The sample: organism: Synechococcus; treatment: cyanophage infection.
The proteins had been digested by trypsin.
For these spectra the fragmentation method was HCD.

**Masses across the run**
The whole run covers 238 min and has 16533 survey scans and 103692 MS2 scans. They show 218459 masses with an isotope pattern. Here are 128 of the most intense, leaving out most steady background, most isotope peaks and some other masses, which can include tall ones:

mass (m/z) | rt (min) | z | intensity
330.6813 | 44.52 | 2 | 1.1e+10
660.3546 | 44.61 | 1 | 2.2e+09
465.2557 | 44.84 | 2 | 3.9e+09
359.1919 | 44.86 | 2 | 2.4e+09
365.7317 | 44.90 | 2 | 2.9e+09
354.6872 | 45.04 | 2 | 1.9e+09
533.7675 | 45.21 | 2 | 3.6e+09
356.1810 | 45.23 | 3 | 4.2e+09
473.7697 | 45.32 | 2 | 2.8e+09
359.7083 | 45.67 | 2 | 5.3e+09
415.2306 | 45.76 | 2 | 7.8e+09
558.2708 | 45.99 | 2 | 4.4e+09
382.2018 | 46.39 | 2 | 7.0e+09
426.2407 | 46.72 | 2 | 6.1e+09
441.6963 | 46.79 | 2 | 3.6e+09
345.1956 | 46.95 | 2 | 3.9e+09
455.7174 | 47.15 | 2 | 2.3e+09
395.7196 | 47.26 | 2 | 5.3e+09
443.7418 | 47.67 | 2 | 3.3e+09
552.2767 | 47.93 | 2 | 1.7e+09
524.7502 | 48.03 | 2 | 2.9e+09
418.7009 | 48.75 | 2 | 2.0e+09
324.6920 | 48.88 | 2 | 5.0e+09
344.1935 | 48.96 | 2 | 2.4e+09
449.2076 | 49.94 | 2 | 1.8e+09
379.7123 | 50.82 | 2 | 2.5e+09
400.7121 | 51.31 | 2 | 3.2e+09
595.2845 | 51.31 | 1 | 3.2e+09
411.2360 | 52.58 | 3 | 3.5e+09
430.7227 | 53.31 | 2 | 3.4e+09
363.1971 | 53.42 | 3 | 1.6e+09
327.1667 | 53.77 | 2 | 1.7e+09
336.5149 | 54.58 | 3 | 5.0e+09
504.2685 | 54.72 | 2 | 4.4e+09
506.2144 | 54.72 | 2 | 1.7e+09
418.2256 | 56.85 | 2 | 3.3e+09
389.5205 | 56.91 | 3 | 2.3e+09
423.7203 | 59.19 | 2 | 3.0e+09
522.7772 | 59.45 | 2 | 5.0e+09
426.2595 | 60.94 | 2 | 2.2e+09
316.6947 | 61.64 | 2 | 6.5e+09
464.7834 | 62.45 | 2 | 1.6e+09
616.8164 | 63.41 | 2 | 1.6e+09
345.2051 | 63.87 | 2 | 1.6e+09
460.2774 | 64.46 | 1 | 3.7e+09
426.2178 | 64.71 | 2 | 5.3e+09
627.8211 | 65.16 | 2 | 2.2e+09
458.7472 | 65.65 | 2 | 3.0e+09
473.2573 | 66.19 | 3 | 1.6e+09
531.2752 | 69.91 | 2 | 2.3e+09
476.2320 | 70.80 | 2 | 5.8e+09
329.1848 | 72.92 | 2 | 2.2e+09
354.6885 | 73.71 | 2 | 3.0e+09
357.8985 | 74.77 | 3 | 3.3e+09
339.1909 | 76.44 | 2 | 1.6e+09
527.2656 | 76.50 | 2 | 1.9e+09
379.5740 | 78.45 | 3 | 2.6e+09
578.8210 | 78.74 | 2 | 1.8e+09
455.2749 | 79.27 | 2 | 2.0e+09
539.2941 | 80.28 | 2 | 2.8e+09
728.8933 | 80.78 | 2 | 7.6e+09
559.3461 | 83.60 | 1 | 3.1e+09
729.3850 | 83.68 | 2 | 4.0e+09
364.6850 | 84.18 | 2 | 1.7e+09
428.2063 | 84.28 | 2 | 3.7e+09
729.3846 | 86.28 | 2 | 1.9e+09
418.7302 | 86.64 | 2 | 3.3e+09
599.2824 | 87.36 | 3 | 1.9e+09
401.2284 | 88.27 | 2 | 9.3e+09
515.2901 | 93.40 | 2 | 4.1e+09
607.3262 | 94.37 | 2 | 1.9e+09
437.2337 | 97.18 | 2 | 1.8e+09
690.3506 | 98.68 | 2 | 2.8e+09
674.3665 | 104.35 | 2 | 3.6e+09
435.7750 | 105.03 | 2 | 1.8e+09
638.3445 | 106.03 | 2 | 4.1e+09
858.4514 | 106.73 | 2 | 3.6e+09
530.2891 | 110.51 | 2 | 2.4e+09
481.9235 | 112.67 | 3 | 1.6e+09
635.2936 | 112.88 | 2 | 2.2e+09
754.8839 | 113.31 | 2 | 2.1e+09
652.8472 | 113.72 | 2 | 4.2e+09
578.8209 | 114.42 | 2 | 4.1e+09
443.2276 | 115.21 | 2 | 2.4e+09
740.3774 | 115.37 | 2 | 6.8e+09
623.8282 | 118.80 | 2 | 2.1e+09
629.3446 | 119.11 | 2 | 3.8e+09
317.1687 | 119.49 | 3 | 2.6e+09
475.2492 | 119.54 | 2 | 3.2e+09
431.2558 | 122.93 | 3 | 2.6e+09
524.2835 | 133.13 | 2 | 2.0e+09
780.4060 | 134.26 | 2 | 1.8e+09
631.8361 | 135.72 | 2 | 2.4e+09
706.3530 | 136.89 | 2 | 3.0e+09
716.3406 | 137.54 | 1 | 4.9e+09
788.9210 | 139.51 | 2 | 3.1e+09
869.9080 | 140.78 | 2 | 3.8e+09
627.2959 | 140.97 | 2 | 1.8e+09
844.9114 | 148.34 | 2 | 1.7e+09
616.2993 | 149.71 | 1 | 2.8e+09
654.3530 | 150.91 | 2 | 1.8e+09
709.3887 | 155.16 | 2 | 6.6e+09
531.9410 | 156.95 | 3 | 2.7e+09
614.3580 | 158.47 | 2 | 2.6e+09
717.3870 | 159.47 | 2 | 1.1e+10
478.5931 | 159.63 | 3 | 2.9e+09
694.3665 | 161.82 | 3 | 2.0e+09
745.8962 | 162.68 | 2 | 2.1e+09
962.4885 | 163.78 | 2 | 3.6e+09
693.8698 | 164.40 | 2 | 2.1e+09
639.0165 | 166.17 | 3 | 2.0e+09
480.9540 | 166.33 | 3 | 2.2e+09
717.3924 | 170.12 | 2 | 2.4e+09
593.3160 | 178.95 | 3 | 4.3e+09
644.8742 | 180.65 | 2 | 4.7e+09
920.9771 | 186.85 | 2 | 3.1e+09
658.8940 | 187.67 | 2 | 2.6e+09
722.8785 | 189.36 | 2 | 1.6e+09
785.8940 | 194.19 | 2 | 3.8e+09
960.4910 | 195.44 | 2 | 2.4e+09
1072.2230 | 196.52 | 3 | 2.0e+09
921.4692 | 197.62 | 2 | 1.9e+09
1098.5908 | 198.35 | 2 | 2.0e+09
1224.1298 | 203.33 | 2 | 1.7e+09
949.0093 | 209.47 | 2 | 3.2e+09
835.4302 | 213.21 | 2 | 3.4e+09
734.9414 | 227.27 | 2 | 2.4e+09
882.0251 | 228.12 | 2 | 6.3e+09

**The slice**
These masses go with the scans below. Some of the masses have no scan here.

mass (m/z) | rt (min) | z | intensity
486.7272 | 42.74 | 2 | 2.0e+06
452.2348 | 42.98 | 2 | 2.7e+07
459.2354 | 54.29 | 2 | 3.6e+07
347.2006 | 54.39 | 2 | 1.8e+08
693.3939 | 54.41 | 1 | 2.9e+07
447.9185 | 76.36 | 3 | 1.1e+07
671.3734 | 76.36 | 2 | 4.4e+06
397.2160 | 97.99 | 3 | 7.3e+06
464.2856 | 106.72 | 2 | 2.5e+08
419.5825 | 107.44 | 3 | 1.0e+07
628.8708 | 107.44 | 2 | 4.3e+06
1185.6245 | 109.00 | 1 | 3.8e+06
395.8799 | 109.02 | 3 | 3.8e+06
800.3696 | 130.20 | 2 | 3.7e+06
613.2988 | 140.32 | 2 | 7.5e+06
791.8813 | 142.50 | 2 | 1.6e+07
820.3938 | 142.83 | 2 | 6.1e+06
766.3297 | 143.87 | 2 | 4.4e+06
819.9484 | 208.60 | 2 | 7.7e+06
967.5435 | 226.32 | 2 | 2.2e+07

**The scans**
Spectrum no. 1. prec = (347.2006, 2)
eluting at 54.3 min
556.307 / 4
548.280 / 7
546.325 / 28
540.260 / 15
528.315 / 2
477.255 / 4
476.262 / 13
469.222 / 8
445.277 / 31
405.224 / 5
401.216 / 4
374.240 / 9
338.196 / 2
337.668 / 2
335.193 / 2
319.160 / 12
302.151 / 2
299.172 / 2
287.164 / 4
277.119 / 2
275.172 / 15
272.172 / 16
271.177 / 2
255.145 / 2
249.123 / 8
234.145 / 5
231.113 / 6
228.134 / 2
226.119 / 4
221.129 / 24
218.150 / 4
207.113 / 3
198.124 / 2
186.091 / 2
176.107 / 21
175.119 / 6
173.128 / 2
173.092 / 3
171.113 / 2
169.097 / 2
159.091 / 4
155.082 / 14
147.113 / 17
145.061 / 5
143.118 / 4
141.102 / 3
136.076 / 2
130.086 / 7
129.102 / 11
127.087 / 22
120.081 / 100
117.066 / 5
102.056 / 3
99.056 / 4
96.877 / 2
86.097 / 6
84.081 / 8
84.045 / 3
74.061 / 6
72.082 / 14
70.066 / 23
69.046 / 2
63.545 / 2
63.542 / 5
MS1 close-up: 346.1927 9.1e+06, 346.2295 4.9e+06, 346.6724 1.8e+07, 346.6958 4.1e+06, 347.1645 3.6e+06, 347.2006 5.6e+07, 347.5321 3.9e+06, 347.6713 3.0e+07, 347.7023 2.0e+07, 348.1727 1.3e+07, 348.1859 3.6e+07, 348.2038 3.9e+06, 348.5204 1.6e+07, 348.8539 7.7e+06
Fragment ions: 147.11 = y1; 218.15 = y2; 275.17 = y3; 374.24 = y4; 445.28 = y5; 546.33 = y6; 249.12 = b2; 129.10 = y1-H2O; 130.09 = y1-NH3; 528.32 = y6-H2O; 231.11 = b2-H2O; 302.15 = b3-H2O; 401.22 = b4-H2O; 221.13 = a2; 338.20 = parent-H2O^2+; 143.12 = int(AV-CO); 155.08 = int(TA-H2O); 171.11 = int(AV); 173.09 = int(TA); 228.13 = int(AVG); 299.17 = int(AVGA); 72.08 = imm V; 74.06 = imm T; 84.08 = imm K-NH3; 120.08 = imm F
Suggested sequence: FTAVGAK [confident, 99%]

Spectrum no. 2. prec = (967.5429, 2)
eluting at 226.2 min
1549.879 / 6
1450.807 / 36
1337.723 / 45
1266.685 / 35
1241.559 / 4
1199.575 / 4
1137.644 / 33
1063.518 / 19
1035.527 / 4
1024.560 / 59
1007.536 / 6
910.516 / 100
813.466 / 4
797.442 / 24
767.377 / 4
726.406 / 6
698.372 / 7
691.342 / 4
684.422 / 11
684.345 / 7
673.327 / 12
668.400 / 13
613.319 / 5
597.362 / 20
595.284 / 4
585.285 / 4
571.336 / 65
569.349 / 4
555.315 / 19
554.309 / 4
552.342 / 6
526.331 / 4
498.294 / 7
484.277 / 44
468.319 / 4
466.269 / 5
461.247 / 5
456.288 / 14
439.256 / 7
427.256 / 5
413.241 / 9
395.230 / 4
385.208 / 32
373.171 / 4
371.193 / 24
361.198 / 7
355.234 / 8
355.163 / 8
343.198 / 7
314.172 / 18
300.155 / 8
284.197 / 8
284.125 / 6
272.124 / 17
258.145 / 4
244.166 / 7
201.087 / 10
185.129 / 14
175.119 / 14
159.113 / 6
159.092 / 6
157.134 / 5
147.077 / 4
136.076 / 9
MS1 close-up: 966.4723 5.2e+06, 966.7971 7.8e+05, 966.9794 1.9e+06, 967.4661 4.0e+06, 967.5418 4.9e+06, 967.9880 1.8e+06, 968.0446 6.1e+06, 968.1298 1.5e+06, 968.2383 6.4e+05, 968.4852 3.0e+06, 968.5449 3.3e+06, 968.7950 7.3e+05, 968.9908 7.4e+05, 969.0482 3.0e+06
Fragment ions: 175.12 = y1; 361.20 = y2; 571.34 = y4; 684.42 = y5; 813.47 = y6; 1137.64 = y9; 1266.69 = y10; 1337.72 = y11; 1450.81 = y12; 1549.88 = y13; 185.13 = b2; 314.17 = b3; 385.21 = b4; 484.28 = b5; 597.36 = b6; 668.40 = b7; 797.44 = b8; 1024.56 = b10; 554.31 = y4-NH3; 466.27 = b5-H2O; 1007.54 = b10-NH3; 157.13 = a2; 201.09 = int(AE); 272.12 = int(AEA); 284.20 = int(AVL); 300.16 = int(EAV); 355.23 = int(AVLA); 371.19 = int(AEAV); 413.24 = int(EAVL); 427.26 = int(LAEL); 159.09 = imm W
Suggested sequence: IAEAVLAELNPELPIWR [confident, 99%]

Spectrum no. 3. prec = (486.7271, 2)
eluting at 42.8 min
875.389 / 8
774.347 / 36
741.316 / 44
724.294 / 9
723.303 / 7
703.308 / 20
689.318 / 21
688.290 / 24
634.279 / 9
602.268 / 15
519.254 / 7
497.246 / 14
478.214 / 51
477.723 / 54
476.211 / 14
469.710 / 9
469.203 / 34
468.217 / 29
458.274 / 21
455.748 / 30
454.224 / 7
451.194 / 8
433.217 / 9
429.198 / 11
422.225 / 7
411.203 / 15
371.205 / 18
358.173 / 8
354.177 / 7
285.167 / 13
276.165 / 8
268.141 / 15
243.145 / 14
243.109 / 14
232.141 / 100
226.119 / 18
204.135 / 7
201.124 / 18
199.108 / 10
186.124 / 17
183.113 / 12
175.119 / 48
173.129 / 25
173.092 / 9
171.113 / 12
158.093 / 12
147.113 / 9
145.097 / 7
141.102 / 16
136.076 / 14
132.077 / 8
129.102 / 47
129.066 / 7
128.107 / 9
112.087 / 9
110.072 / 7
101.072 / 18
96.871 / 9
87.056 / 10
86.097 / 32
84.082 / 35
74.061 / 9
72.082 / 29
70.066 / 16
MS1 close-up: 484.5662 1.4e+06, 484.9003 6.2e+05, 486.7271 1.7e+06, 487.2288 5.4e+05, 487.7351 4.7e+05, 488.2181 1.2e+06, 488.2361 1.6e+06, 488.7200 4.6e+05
Fragment ions: 175.12 = y1; 232.14 = y2; 476.21 = y4; 688.29 = y6; 285.17 = b2; 497.25 = b4; 741.32 = b6; 158.09 = y1-NH3; 268.14 = b2-NH3; 723.30 = b6-H2O; 724.29 = b6-NH3; 101.07 = a1; 477.72 = parent-H2O^2+; 478.21 = parent-NH3^2+; 70.07 = imm P; 112.09 = imm R-NH3
Suggested sequence: QRPDEDGR [confident, 99%]

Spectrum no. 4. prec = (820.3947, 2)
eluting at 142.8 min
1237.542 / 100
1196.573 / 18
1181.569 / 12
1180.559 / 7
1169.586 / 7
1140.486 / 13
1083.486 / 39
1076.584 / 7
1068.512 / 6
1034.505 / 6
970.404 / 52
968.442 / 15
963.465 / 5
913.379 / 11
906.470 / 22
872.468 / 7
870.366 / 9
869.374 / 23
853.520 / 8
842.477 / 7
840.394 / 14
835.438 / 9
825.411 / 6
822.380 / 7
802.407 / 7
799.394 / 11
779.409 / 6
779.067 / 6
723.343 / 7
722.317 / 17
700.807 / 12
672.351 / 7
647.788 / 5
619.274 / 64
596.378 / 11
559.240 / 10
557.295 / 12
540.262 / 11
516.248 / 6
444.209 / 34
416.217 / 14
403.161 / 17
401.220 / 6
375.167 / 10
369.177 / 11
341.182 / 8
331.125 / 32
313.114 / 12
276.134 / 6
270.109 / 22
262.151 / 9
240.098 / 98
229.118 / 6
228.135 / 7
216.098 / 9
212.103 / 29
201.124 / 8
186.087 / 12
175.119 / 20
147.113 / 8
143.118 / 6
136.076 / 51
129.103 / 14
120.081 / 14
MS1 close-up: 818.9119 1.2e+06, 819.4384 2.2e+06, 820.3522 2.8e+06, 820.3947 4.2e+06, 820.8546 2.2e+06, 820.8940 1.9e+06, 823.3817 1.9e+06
Fragment ions: 175.12 = y1; 540.26 = y4; 913.38 = y8; 970.40 = y9; 1083.49 = y10; 1196.57 = y11; 216.10 = b2; 331.13 = b3; 444.21 = b4; 557.30 = b5; 313.11 = b3-H2O; 416.22 = a4; 228.14 = int(LGG); 136.08 = imm Y
Suggested sequence: (+57.02)-GTDIILGGNSDYMAR [likely, 70%]

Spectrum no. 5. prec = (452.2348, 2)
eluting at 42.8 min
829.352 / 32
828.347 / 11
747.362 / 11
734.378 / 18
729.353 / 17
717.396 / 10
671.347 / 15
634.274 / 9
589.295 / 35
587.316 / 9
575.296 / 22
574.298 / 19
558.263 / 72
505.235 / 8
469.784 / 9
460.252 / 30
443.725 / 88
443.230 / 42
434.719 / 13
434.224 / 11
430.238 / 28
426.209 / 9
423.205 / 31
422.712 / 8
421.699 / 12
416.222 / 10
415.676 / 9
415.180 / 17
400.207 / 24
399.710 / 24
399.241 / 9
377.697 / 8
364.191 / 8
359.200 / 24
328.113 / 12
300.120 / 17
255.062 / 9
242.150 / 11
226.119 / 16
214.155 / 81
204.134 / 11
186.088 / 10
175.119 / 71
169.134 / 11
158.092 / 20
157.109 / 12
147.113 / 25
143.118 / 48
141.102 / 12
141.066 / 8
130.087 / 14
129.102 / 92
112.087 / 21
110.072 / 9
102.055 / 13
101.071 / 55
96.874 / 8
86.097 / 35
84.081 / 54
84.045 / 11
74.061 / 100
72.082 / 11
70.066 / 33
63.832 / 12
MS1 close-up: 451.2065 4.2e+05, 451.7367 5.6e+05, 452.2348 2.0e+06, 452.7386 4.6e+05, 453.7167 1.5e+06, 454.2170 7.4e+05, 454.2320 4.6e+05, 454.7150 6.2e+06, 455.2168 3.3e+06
Fragment ions: 175.12 = y1; 505.24 = y5; 634.27 = y6; 747.36 = y7; 399.24 = b3; 729.35 = b7; 157.11 = y1-H2O; 158.09 = y1-NH3; 443.23 = parent-H2O^2+; 443.73 = parent-NH3^2+; 84.05 = imm E-H2O; 86.10 = imm L/I; 102.06 = imm E; 112.09 = imm R-NH3
Suggested sequence: RIEGSGER [confident, 98%]

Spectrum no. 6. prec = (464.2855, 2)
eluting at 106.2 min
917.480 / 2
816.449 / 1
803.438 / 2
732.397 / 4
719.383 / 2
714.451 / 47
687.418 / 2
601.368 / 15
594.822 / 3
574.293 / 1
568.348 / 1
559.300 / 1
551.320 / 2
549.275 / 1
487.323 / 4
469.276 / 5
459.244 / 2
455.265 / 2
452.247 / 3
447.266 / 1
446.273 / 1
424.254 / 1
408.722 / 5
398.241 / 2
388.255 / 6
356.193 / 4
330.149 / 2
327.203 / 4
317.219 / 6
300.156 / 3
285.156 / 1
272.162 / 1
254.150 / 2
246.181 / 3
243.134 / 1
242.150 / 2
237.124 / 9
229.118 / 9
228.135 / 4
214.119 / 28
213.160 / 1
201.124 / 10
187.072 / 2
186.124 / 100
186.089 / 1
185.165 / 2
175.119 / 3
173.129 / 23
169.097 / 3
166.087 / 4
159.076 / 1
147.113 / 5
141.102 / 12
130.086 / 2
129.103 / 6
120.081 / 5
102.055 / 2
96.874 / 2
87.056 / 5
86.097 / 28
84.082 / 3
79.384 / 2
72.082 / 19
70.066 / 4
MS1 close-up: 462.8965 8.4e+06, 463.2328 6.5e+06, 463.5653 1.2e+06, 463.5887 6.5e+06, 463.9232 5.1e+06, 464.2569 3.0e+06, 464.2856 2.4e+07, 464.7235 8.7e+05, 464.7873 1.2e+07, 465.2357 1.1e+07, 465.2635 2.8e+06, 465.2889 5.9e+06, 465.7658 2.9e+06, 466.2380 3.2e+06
Fragment ions: 147.11 = y1; 246.18 = y2; 317.22 = y3; 388.26 = y4; 487.32 = y5; 601.37 = y6; 714.45 = y7; 214.12 = b2; 327.20 = b3; 129.10 = y1-H2O; 130.09 = y1-NH3; 87.06 = a1; 186.12 = a2; 185.17 = int(VL-CO); 213.16 = int(VL); 228.14 = int(LN); 242.15 = int(VAA); 285.16 = int(NVA); 356.19 = int(NVAA); 398.24 = int(LNVA); 72.08 = imm V; 84.08 = imm K-NH3; 86.10 = imm L/I
Suggested sequence: (+57.02)-GVLNVAAVK [likely, 70%]

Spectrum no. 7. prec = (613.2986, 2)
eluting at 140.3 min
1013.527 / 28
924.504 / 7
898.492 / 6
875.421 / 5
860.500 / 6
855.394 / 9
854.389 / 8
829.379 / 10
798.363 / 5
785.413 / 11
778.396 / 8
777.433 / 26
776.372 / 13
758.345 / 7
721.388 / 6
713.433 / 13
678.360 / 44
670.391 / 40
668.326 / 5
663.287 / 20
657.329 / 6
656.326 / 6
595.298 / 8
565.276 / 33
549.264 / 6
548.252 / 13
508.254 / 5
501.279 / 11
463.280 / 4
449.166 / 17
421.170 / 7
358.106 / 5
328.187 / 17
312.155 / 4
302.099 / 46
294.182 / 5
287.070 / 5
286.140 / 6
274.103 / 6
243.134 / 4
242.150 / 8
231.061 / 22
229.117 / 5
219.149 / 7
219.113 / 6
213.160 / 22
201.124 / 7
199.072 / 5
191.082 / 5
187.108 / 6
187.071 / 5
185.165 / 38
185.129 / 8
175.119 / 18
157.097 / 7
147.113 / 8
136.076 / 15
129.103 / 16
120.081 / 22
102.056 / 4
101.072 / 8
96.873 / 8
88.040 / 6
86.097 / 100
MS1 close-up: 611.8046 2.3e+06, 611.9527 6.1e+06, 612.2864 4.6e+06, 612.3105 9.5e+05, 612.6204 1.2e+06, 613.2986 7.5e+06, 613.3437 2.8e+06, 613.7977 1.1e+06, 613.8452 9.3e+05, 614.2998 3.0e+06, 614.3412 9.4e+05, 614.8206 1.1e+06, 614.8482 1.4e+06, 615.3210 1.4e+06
Fragment ions: 175.12 = y1; 508.25 = y4; 565.28 = y5; 678.36 = y6; 777.43 = y7; 924.50 = y8; 231.06 = b2; 302.10 = b3; 449.17 = b4; 501.28 = y5-CH4SO; 548.25 = y5-NH3; 713.43 = y7-CH4SO; 860.50 = y8-CH4SO; 88.04 = a1; 274.10 = a3; 421.17 = a4; 187.07 = int(DA); 187.11 = int(VS); 219.11 = int(AF); 86.10 = imm L/I; 120.08 = imm F
Suggested sequence: DDAFVLGM(+15.99)VSR [confident, 99%]
Probably mixed in: IVDLDPTSPLR/2 at m/z 613.34, with 213.16 = b2; 328.19 = b3; 670.39 = y6; 785.41 = y7; 1013.53 = y9

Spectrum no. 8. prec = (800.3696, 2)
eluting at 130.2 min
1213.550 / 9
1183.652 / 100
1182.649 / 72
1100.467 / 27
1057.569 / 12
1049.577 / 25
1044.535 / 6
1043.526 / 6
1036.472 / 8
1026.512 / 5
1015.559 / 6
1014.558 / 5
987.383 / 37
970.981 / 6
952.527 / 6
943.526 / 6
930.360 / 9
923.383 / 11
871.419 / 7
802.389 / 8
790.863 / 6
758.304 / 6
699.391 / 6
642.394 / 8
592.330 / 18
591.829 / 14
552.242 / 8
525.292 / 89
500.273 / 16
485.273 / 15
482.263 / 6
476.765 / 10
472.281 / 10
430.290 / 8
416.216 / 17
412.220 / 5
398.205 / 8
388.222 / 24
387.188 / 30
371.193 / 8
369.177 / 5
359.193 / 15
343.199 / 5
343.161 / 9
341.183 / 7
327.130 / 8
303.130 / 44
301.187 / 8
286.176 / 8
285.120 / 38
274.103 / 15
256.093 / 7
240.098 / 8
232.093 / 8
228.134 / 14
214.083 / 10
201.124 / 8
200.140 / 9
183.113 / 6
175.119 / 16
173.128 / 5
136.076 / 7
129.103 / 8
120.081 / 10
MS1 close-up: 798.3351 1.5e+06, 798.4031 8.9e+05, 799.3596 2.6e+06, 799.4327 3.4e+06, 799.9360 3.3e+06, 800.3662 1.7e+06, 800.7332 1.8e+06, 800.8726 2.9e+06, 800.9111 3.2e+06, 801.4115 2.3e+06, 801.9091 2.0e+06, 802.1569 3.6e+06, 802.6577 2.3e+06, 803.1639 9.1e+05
Fragment ions: 175.12 = y1; 930.36 = y8; 987.38 = y9; 1100.47 = y10; 1213.55 = y11; 274.10 = b3; 387.19 = b4; 500.27 = b5; 923.38 = y9-CH4SO; 1036.47 = y10-CH4SO; 256.09 = b3-H2O; 369.18 = b4-H2O; 482.26 = b5-H2O; 359.19 = a4; 136.08 = imm Y
Suggested sequence: GTDIILGGN(+0.98)SDYM(+15.99)AR [probable, 95%]

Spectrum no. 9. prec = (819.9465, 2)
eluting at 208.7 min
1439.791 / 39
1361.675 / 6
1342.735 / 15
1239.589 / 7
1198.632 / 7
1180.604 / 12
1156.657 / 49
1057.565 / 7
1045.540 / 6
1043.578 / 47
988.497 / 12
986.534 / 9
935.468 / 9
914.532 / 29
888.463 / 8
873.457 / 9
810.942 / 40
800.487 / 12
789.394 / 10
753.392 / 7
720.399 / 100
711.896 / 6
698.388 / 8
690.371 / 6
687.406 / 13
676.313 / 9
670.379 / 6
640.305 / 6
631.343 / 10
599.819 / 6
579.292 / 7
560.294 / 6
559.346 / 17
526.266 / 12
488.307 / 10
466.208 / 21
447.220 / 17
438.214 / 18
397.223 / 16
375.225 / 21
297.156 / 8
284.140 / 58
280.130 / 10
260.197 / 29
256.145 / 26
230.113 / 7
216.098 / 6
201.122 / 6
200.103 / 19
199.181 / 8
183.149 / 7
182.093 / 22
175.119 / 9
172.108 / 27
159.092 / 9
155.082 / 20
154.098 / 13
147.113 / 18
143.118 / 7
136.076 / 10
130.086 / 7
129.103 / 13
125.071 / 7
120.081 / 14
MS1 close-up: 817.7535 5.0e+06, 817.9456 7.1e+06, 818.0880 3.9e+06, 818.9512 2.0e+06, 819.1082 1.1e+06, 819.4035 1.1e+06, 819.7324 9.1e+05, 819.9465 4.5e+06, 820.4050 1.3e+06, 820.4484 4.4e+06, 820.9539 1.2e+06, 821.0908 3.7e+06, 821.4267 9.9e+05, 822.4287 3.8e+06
Fragment ions: 147.11 = y1; 260.20 = y2; 375.23 = y3; 488.31 = y4; 559.35 = y5; 687.41 = y6; 800.49 = y7; 914.53 = y8; 1043.58 = y9; 1156.66 = y10; 1342.74 = y11; 1439.79 = y12; 720.40 = y12^2+; 200.10 = b2; 297.16 = b3; 129.10 = y1-H2O; 130.09 = y1-NH3; 670.38 = y6-NH3; 182.09 = b2-H2O; 280.13 = b3-NH3; 466.21 = b4-NH3; 579.29 = b5-NH3; 935.47 = b8-NH3; 1361.68 = b12-H2O; 172.11 = a2; 810.94 = parent-H2O^2+; 256.15 = int(PW-CO); 284.14 = int(PW); 397.22 = int(PWL); 526.27 = int(PWLE); 753.39 = int(PWLENL); 159.09 = imm W
Suggested sequence: QAPWLENLQALDLK [confident, 99%]

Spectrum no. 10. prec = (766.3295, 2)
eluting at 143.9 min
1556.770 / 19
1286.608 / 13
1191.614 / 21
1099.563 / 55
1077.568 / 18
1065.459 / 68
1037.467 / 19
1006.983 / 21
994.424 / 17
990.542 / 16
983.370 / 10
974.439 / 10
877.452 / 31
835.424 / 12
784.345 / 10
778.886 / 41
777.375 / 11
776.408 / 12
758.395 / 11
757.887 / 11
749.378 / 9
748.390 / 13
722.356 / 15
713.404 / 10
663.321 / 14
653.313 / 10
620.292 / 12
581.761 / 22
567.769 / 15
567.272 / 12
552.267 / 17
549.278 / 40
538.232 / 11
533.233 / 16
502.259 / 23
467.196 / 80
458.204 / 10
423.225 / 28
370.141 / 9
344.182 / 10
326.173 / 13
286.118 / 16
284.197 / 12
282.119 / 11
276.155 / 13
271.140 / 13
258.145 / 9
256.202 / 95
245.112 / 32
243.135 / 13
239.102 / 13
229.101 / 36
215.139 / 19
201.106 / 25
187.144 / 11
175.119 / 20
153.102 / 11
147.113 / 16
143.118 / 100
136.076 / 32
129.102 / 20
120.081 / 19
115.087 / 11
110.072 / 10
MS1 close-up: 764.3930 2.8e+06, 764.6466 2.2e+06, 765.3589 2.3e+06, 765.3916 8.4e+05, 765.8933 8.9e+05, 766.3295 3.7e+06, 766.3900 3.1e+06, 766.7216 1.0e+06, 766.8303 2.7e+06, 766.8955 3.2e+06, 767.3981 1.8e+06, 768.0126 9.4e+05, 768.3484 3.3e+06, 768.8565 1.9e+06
Fragment ions: 239.10 = y2; 370.14 = y3; 467.20 = y4; 538.23 = y5; 983.37 = y9; 282.12 = b3; 549.28 = b6; 777.38 = b8; 994.42 = b10; 1065.46 = b11; 533.23 = b11^2+; 581.76 = b12^2+; 749.38 = a8; 1037.47 = a11; 110.07 = imm H; 136.08 = imm Y
Suggested sequence: SGHPGLPMGC(+57.02)APMGY [confident, 99%]

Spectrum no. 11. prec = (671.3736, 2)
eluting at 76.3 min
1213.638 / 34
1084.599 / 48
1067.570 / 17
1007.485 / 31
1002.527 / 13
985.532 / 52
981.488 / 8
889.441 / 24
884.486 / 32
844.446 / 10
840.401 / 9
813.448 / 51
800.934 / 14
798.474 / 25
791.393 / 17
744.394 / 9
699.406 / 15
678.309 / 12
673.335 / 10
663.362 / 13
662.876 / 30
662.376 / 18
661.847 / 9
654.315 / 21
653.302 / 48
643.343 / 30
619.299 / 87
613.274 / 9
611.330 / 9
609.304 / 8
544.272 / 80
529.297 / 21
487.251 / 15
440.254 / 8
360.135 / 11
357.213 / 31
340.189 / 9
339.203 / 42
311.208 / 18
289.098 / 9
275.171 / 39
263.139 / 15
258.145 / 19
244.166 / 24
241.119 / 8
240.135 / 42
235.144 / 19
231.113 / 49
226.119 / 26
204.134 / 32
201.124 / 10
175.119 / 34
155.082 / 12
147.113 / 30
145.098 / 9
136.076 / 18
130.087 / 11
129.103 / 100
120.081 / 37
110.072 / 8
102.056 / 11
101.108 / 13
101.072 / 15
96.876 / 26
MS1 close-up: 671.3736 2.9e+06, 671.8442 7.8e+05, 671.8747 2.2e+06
Fragment ions: 147.11 = y1; 204.13 = y2; 275.17 = y3; 487.25 = y5; 544.27 = y6; 643.34 = y7; 813.45 = y9; 884.49 = y10; 985.53 = y11; 1084.60 = y12; 1213.64 = y13; 258.15 = b2; 357.21 = b3; 529.30 = b5; 699.41 = b7; 798.47 = b8; 1067.57 = b11; 129.10 = y1-H2O; 130.09 = y1-NH3; 240.14 = b2-H2O; 241.12 = b2-NH3; 339.20 = b3-H2O; 340.19 = b3-NH3; 440.25 = b4-H2O; 101.11 = a1; 155.08 = int(GP); 201.12 = int(VT); 102.06 = imm E
Suggested sequence: KEVTAGLVGPDAGK [confident, 99%]

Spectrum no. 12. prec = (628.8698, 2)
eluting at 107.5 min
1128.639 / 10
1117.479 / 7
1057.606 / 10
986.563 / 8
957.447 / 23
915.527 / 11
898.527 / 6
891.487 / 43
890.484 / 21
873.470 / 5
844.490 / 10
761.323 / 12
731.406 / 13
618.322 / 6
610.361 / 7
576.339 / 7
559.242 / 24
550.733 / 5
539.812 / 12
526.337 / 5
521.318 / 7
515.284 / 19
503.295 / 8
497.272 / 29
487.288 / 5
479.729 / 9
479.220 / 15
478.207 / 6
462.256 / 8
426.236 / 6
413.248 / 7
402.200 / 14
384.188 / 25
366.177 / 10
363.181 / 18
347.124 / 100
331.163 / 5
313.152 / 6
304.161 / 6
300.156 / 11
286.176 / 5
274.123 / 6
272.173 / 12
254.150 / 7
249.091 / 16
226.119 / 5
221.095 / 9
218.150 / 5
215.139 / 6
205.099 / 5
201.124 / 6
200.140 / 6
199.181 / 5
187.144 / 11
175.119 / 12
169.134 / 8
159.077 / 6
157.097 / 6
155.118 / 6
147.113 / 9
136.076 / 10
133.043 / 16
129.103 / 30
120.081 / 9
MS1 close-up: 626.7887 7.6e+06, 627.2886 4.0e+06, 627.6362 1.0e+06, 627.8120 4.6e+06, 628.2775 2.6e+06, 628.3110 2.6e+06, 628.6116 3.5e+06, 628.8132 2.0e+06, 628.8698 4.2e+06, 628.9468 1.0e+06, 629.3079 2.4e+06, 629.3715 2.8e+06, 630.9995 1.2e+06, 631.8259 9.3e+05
Fragment ions: 175.12 = y1; 503.30 = y4; 618.32 = y5; 731.41 = y6; 844.49 = y7; 915.53 = y8; 986.56 = y9; 1057.61 = y10; 1128.64 = y11; 200.14 = b2; 413.25 = b5; 526.34 = b6; 254.15 = b3-NH3
Suggested sequence: KAAAAILDLQSR [probable, 90%]

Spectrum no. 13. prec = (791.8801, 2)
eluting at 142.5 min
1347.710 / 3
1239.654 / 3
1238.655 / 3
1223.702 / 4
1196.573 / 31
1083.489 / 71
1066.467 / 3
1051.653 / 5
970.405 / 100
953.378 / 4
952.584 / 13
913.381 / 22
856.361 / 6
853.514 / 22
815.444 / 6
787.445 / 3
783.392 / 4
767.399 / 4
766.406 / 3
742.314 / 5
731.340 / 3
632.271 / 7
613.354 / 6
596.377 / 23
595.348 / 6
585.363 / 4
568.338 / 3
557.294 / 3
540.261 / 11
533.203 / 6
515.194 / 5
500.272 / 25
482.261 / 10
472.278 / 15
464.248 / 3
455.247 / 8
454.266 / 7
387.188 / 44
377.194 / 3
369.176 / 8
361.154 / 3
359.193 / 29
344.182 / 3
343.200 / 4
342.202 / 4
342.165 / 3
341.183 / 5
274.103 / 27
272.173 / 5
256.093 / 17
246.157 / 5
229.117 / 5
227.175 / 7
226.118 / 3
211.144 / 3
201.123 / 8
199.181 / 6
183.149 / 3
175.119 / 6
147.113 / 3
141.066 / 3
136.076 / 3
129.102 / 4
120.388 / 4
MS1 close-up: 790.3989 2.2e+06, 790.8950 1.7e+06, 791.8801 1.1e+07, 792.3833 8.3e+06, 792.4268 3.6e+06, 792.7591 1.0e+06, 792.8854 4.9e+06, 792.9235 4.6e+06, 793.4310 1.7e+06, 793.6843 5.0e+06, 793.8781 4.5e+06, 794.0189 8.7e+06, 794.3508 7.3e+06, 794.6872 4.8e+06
Against scan 8, the neutral mass is about 16.98 Da lighter. The peaks in common include scan 8's b3, b4, b5 and y1. Shifted by that mass: that scan's y8 to 913.38, y9 to 970.41, y10 to 1083.49, y11 to 1196.57.
Fragment ions: 175.12 = y1; 246.16 = y2; 377.19 = y3; 540.26 = y4; 742.31 = y6; 856.36 = y7; 913.38 = y8; 970.41 = y9; 1083.49 = y10; 1196.57 = y11; 274.10 = b3; 387.19 = b4; 500.27 = b5; 613.35 = b6; 953.38 = y9-NH3; 1066.47 = y10-NH3; 141.07 = b2-H2O; 256.09 = b3-H2O; 369.18 = b4-H2O; 482.26 = b5-H2O; 595.35 = b6-H2O; 359.19 = a4; 472.28 = a5; 585.36 = a6; 199.18 = int(II-CO); 201.12 = int(DI-CO); 227.18 = int(II); 229.12 = int(DI); 342.20 = int(DII); 136.08 = imm Y
Suggested sequence: GTDIILGGNSDYMAR [confident, 99%]

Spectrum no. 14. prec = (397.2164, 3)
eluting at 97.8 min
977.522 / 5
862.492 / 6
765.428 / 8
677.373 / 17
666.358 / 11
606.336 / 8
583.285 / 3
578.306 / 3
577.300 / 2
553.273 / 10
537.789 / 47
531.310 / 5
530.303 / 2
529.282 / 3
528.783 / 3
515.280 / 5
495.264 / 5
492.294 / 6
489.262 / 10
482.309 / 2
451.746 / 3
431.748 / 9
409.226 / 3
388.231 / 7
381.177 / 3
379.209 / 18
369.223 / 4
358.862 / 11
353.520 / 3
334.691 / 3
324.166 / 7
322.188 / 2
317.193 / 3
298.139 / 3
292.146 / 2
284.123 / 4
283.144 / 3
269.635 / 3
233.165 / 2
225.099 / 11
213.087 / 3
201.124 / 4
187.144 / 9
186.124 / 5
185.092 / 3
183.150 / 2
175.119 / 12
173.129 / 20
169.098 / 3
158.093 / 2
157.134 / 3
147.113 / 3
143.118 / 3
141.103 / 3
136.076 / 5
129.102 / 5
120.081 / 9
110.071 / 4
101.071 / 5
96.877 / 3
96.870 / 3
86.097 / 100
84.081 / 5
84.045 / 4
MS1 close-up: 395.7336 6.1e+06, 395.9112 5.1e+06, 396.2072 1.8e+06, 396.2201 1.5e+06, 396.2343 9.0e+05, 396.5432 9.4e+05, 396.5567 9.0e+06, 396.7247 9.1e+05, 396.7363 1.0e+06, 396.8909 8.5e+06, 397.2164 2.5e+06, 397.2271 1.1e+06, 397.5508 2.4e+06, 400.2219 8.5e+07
Fragment ions: 175.12 = y1; 553.27 = y5; 666.36 = y6; 765.43 = y7; 451.75 = y8^2+; 495.26 = y9^2+; 201.12 = b2; 158.09 = y1-NH3; 173.13 = a2; 324.17 = int(VSH); 86.10 = imm L/I; 110.07 = imm H; 120.08 = imm F
Suggested sequence: TVSHVLGSFSR [confident, 99%]

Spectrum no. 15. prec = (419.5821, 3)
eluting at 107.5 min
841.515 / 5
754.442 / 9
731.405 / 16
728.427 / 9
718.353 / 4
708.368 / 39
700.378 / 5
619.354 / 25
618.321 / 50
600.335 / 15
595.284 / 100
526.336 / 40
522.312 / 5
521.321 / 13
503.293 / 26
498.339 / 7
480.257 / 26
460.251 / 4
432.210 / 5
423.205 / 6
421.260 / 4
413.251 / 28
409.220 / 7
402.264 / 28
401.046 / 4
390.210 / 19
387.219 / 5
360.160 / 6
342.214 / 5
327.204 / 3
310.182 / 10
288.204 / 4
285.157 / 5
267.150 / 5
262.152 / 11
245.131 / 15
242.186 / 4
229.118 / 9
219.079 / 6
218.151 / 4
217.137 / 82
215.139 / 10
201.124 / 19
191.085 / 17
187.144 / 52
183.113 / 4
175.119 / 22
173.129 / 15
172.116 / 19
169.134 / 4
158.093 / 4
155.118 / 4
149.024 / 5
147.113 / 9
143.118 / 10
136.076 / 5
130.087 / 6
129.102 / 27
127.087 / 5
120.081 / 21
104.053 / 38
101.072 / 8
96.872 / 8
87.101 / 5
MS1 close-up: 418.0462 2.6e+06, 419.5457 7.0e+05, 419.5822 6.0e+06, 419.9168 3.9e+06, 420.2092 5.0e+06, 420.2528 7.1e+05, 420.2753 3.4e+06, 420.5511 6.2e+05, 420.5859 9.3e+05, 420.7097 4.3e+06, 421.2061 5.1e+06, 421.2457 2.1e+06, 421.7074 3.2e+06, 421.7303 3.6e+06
The same neutral mass as scan 12, at another charge and at about the same time. The peaks in common include scan 12's b5, b6, y1, y4, y5 and y6.
Fragment ions: 175.12 = y1; 262.15 = y2; 390.21 = y3; 503.29 = y4; 618.32 = y5; 731.41 = y6; 342.21 = b4; 413.25 = b5; 526.34 = b6; 754.44 = b8; 158.09 = y1-NH3; 183.11 = b2-NH3; 127.09 = b3-H2O^2+; 498.34 = a6; 285.16 = int(AAAA); 327.20 = int(AAAI); 101.07 = imm Q
Suggested sequence: KAAAAILDLQSR [confident, 99%]
Probably mixed in: MLDAFSR/2 at m/z 420.21, with 245.13 = b2; 360.16 = b3; 409.22 = y3; 480.26 = y4; 595.28 = y5; 708.37 = y6

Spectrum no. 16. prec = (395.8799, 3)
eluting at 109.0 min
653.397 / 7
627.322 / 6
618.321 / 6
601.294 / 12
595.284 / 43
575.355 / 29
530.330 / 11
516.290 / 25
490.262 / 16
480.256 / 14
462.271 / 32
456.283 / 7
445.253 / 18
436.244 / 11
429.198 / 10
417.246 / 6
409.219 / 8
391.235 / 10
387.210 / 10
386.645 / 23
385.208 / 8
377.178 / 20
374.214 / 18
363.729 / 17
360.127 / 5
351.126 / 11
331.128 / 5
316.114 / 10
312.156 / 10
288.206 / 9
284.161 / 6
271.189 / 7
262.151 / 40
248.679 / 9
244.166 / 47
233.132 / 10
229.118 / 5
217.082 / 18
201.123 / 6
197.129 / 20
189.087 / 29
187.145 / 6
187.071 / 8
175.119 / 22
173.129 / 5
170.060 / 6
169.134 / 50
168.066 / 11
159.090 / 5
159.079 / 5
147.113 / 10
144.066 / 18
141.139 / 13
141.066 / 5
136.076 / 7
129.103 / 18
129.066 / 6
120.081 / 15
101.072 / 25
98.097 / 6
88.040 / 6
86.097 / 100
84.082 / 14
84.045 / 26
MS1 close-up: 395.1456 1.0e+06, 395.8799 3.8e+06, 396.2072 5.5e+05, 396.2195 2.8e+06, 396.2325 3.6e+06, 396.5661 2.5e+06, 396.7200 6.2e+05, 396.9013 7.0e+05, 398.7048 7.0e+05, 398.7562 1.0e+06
Fragment ions: 175.12 = y1; 374.21 = y3; 445.25 = y4; 516.29 = y5; 187.07 = b2; 316.11 = b3; 429.20 = b4; 627.32 = y6-NH3; 159.08 = a2; 84.05 = imm E-H2O; 86.10 = imm L/I; 88.04 = imm D; 101.07 = imm Q
Suggested sequence: ADELLQAAAQR [confident, 99%]

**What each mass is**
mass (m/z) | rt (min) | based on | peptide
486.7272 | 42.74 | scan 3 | QRPDEDGR
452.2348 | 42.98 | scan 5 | RIEGSGER
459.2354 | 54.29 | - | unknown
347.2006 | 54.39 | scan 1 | FTAVGAK
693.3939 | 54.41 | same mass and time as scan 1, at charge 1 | FTAVGAK
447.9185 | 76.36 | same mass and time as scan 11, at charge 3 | KEVTAGLVGPDAGK
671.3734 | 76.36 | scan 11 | KEVTAGLVGPDAGK
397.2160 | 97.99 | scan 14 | TVSHVLGSFSR
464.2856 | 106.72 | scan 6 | (+57.02)-GVLNVAAVK (uncertain)
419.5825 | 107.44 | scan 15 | KAAAAILDLQSR
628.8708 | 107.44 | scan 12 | KAAAAILDLQSR
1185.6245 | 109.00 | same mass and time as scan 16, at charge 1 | ADELLQAAAQR
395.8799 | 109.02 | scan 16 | ADELLQAAAQR
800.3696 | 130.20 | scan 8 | GTDIILGGN(+0.98)SDYM(+15.99)AR
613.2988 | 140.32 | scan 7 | DDAFVLGM(+15.99)VSR
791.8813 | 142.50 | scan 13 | GTDIILGGNSDYMAR
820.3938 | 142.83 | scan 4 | (+57.02)-GTDIILGGNSDYMAR (uncertain)
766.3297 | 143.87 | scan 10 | SGHPGLPMGC(+57.02)APMGY
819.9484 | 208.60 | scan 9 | QAPWLENLQALDLK
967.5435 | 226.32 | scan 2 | IAEAVLAELNPELPIWR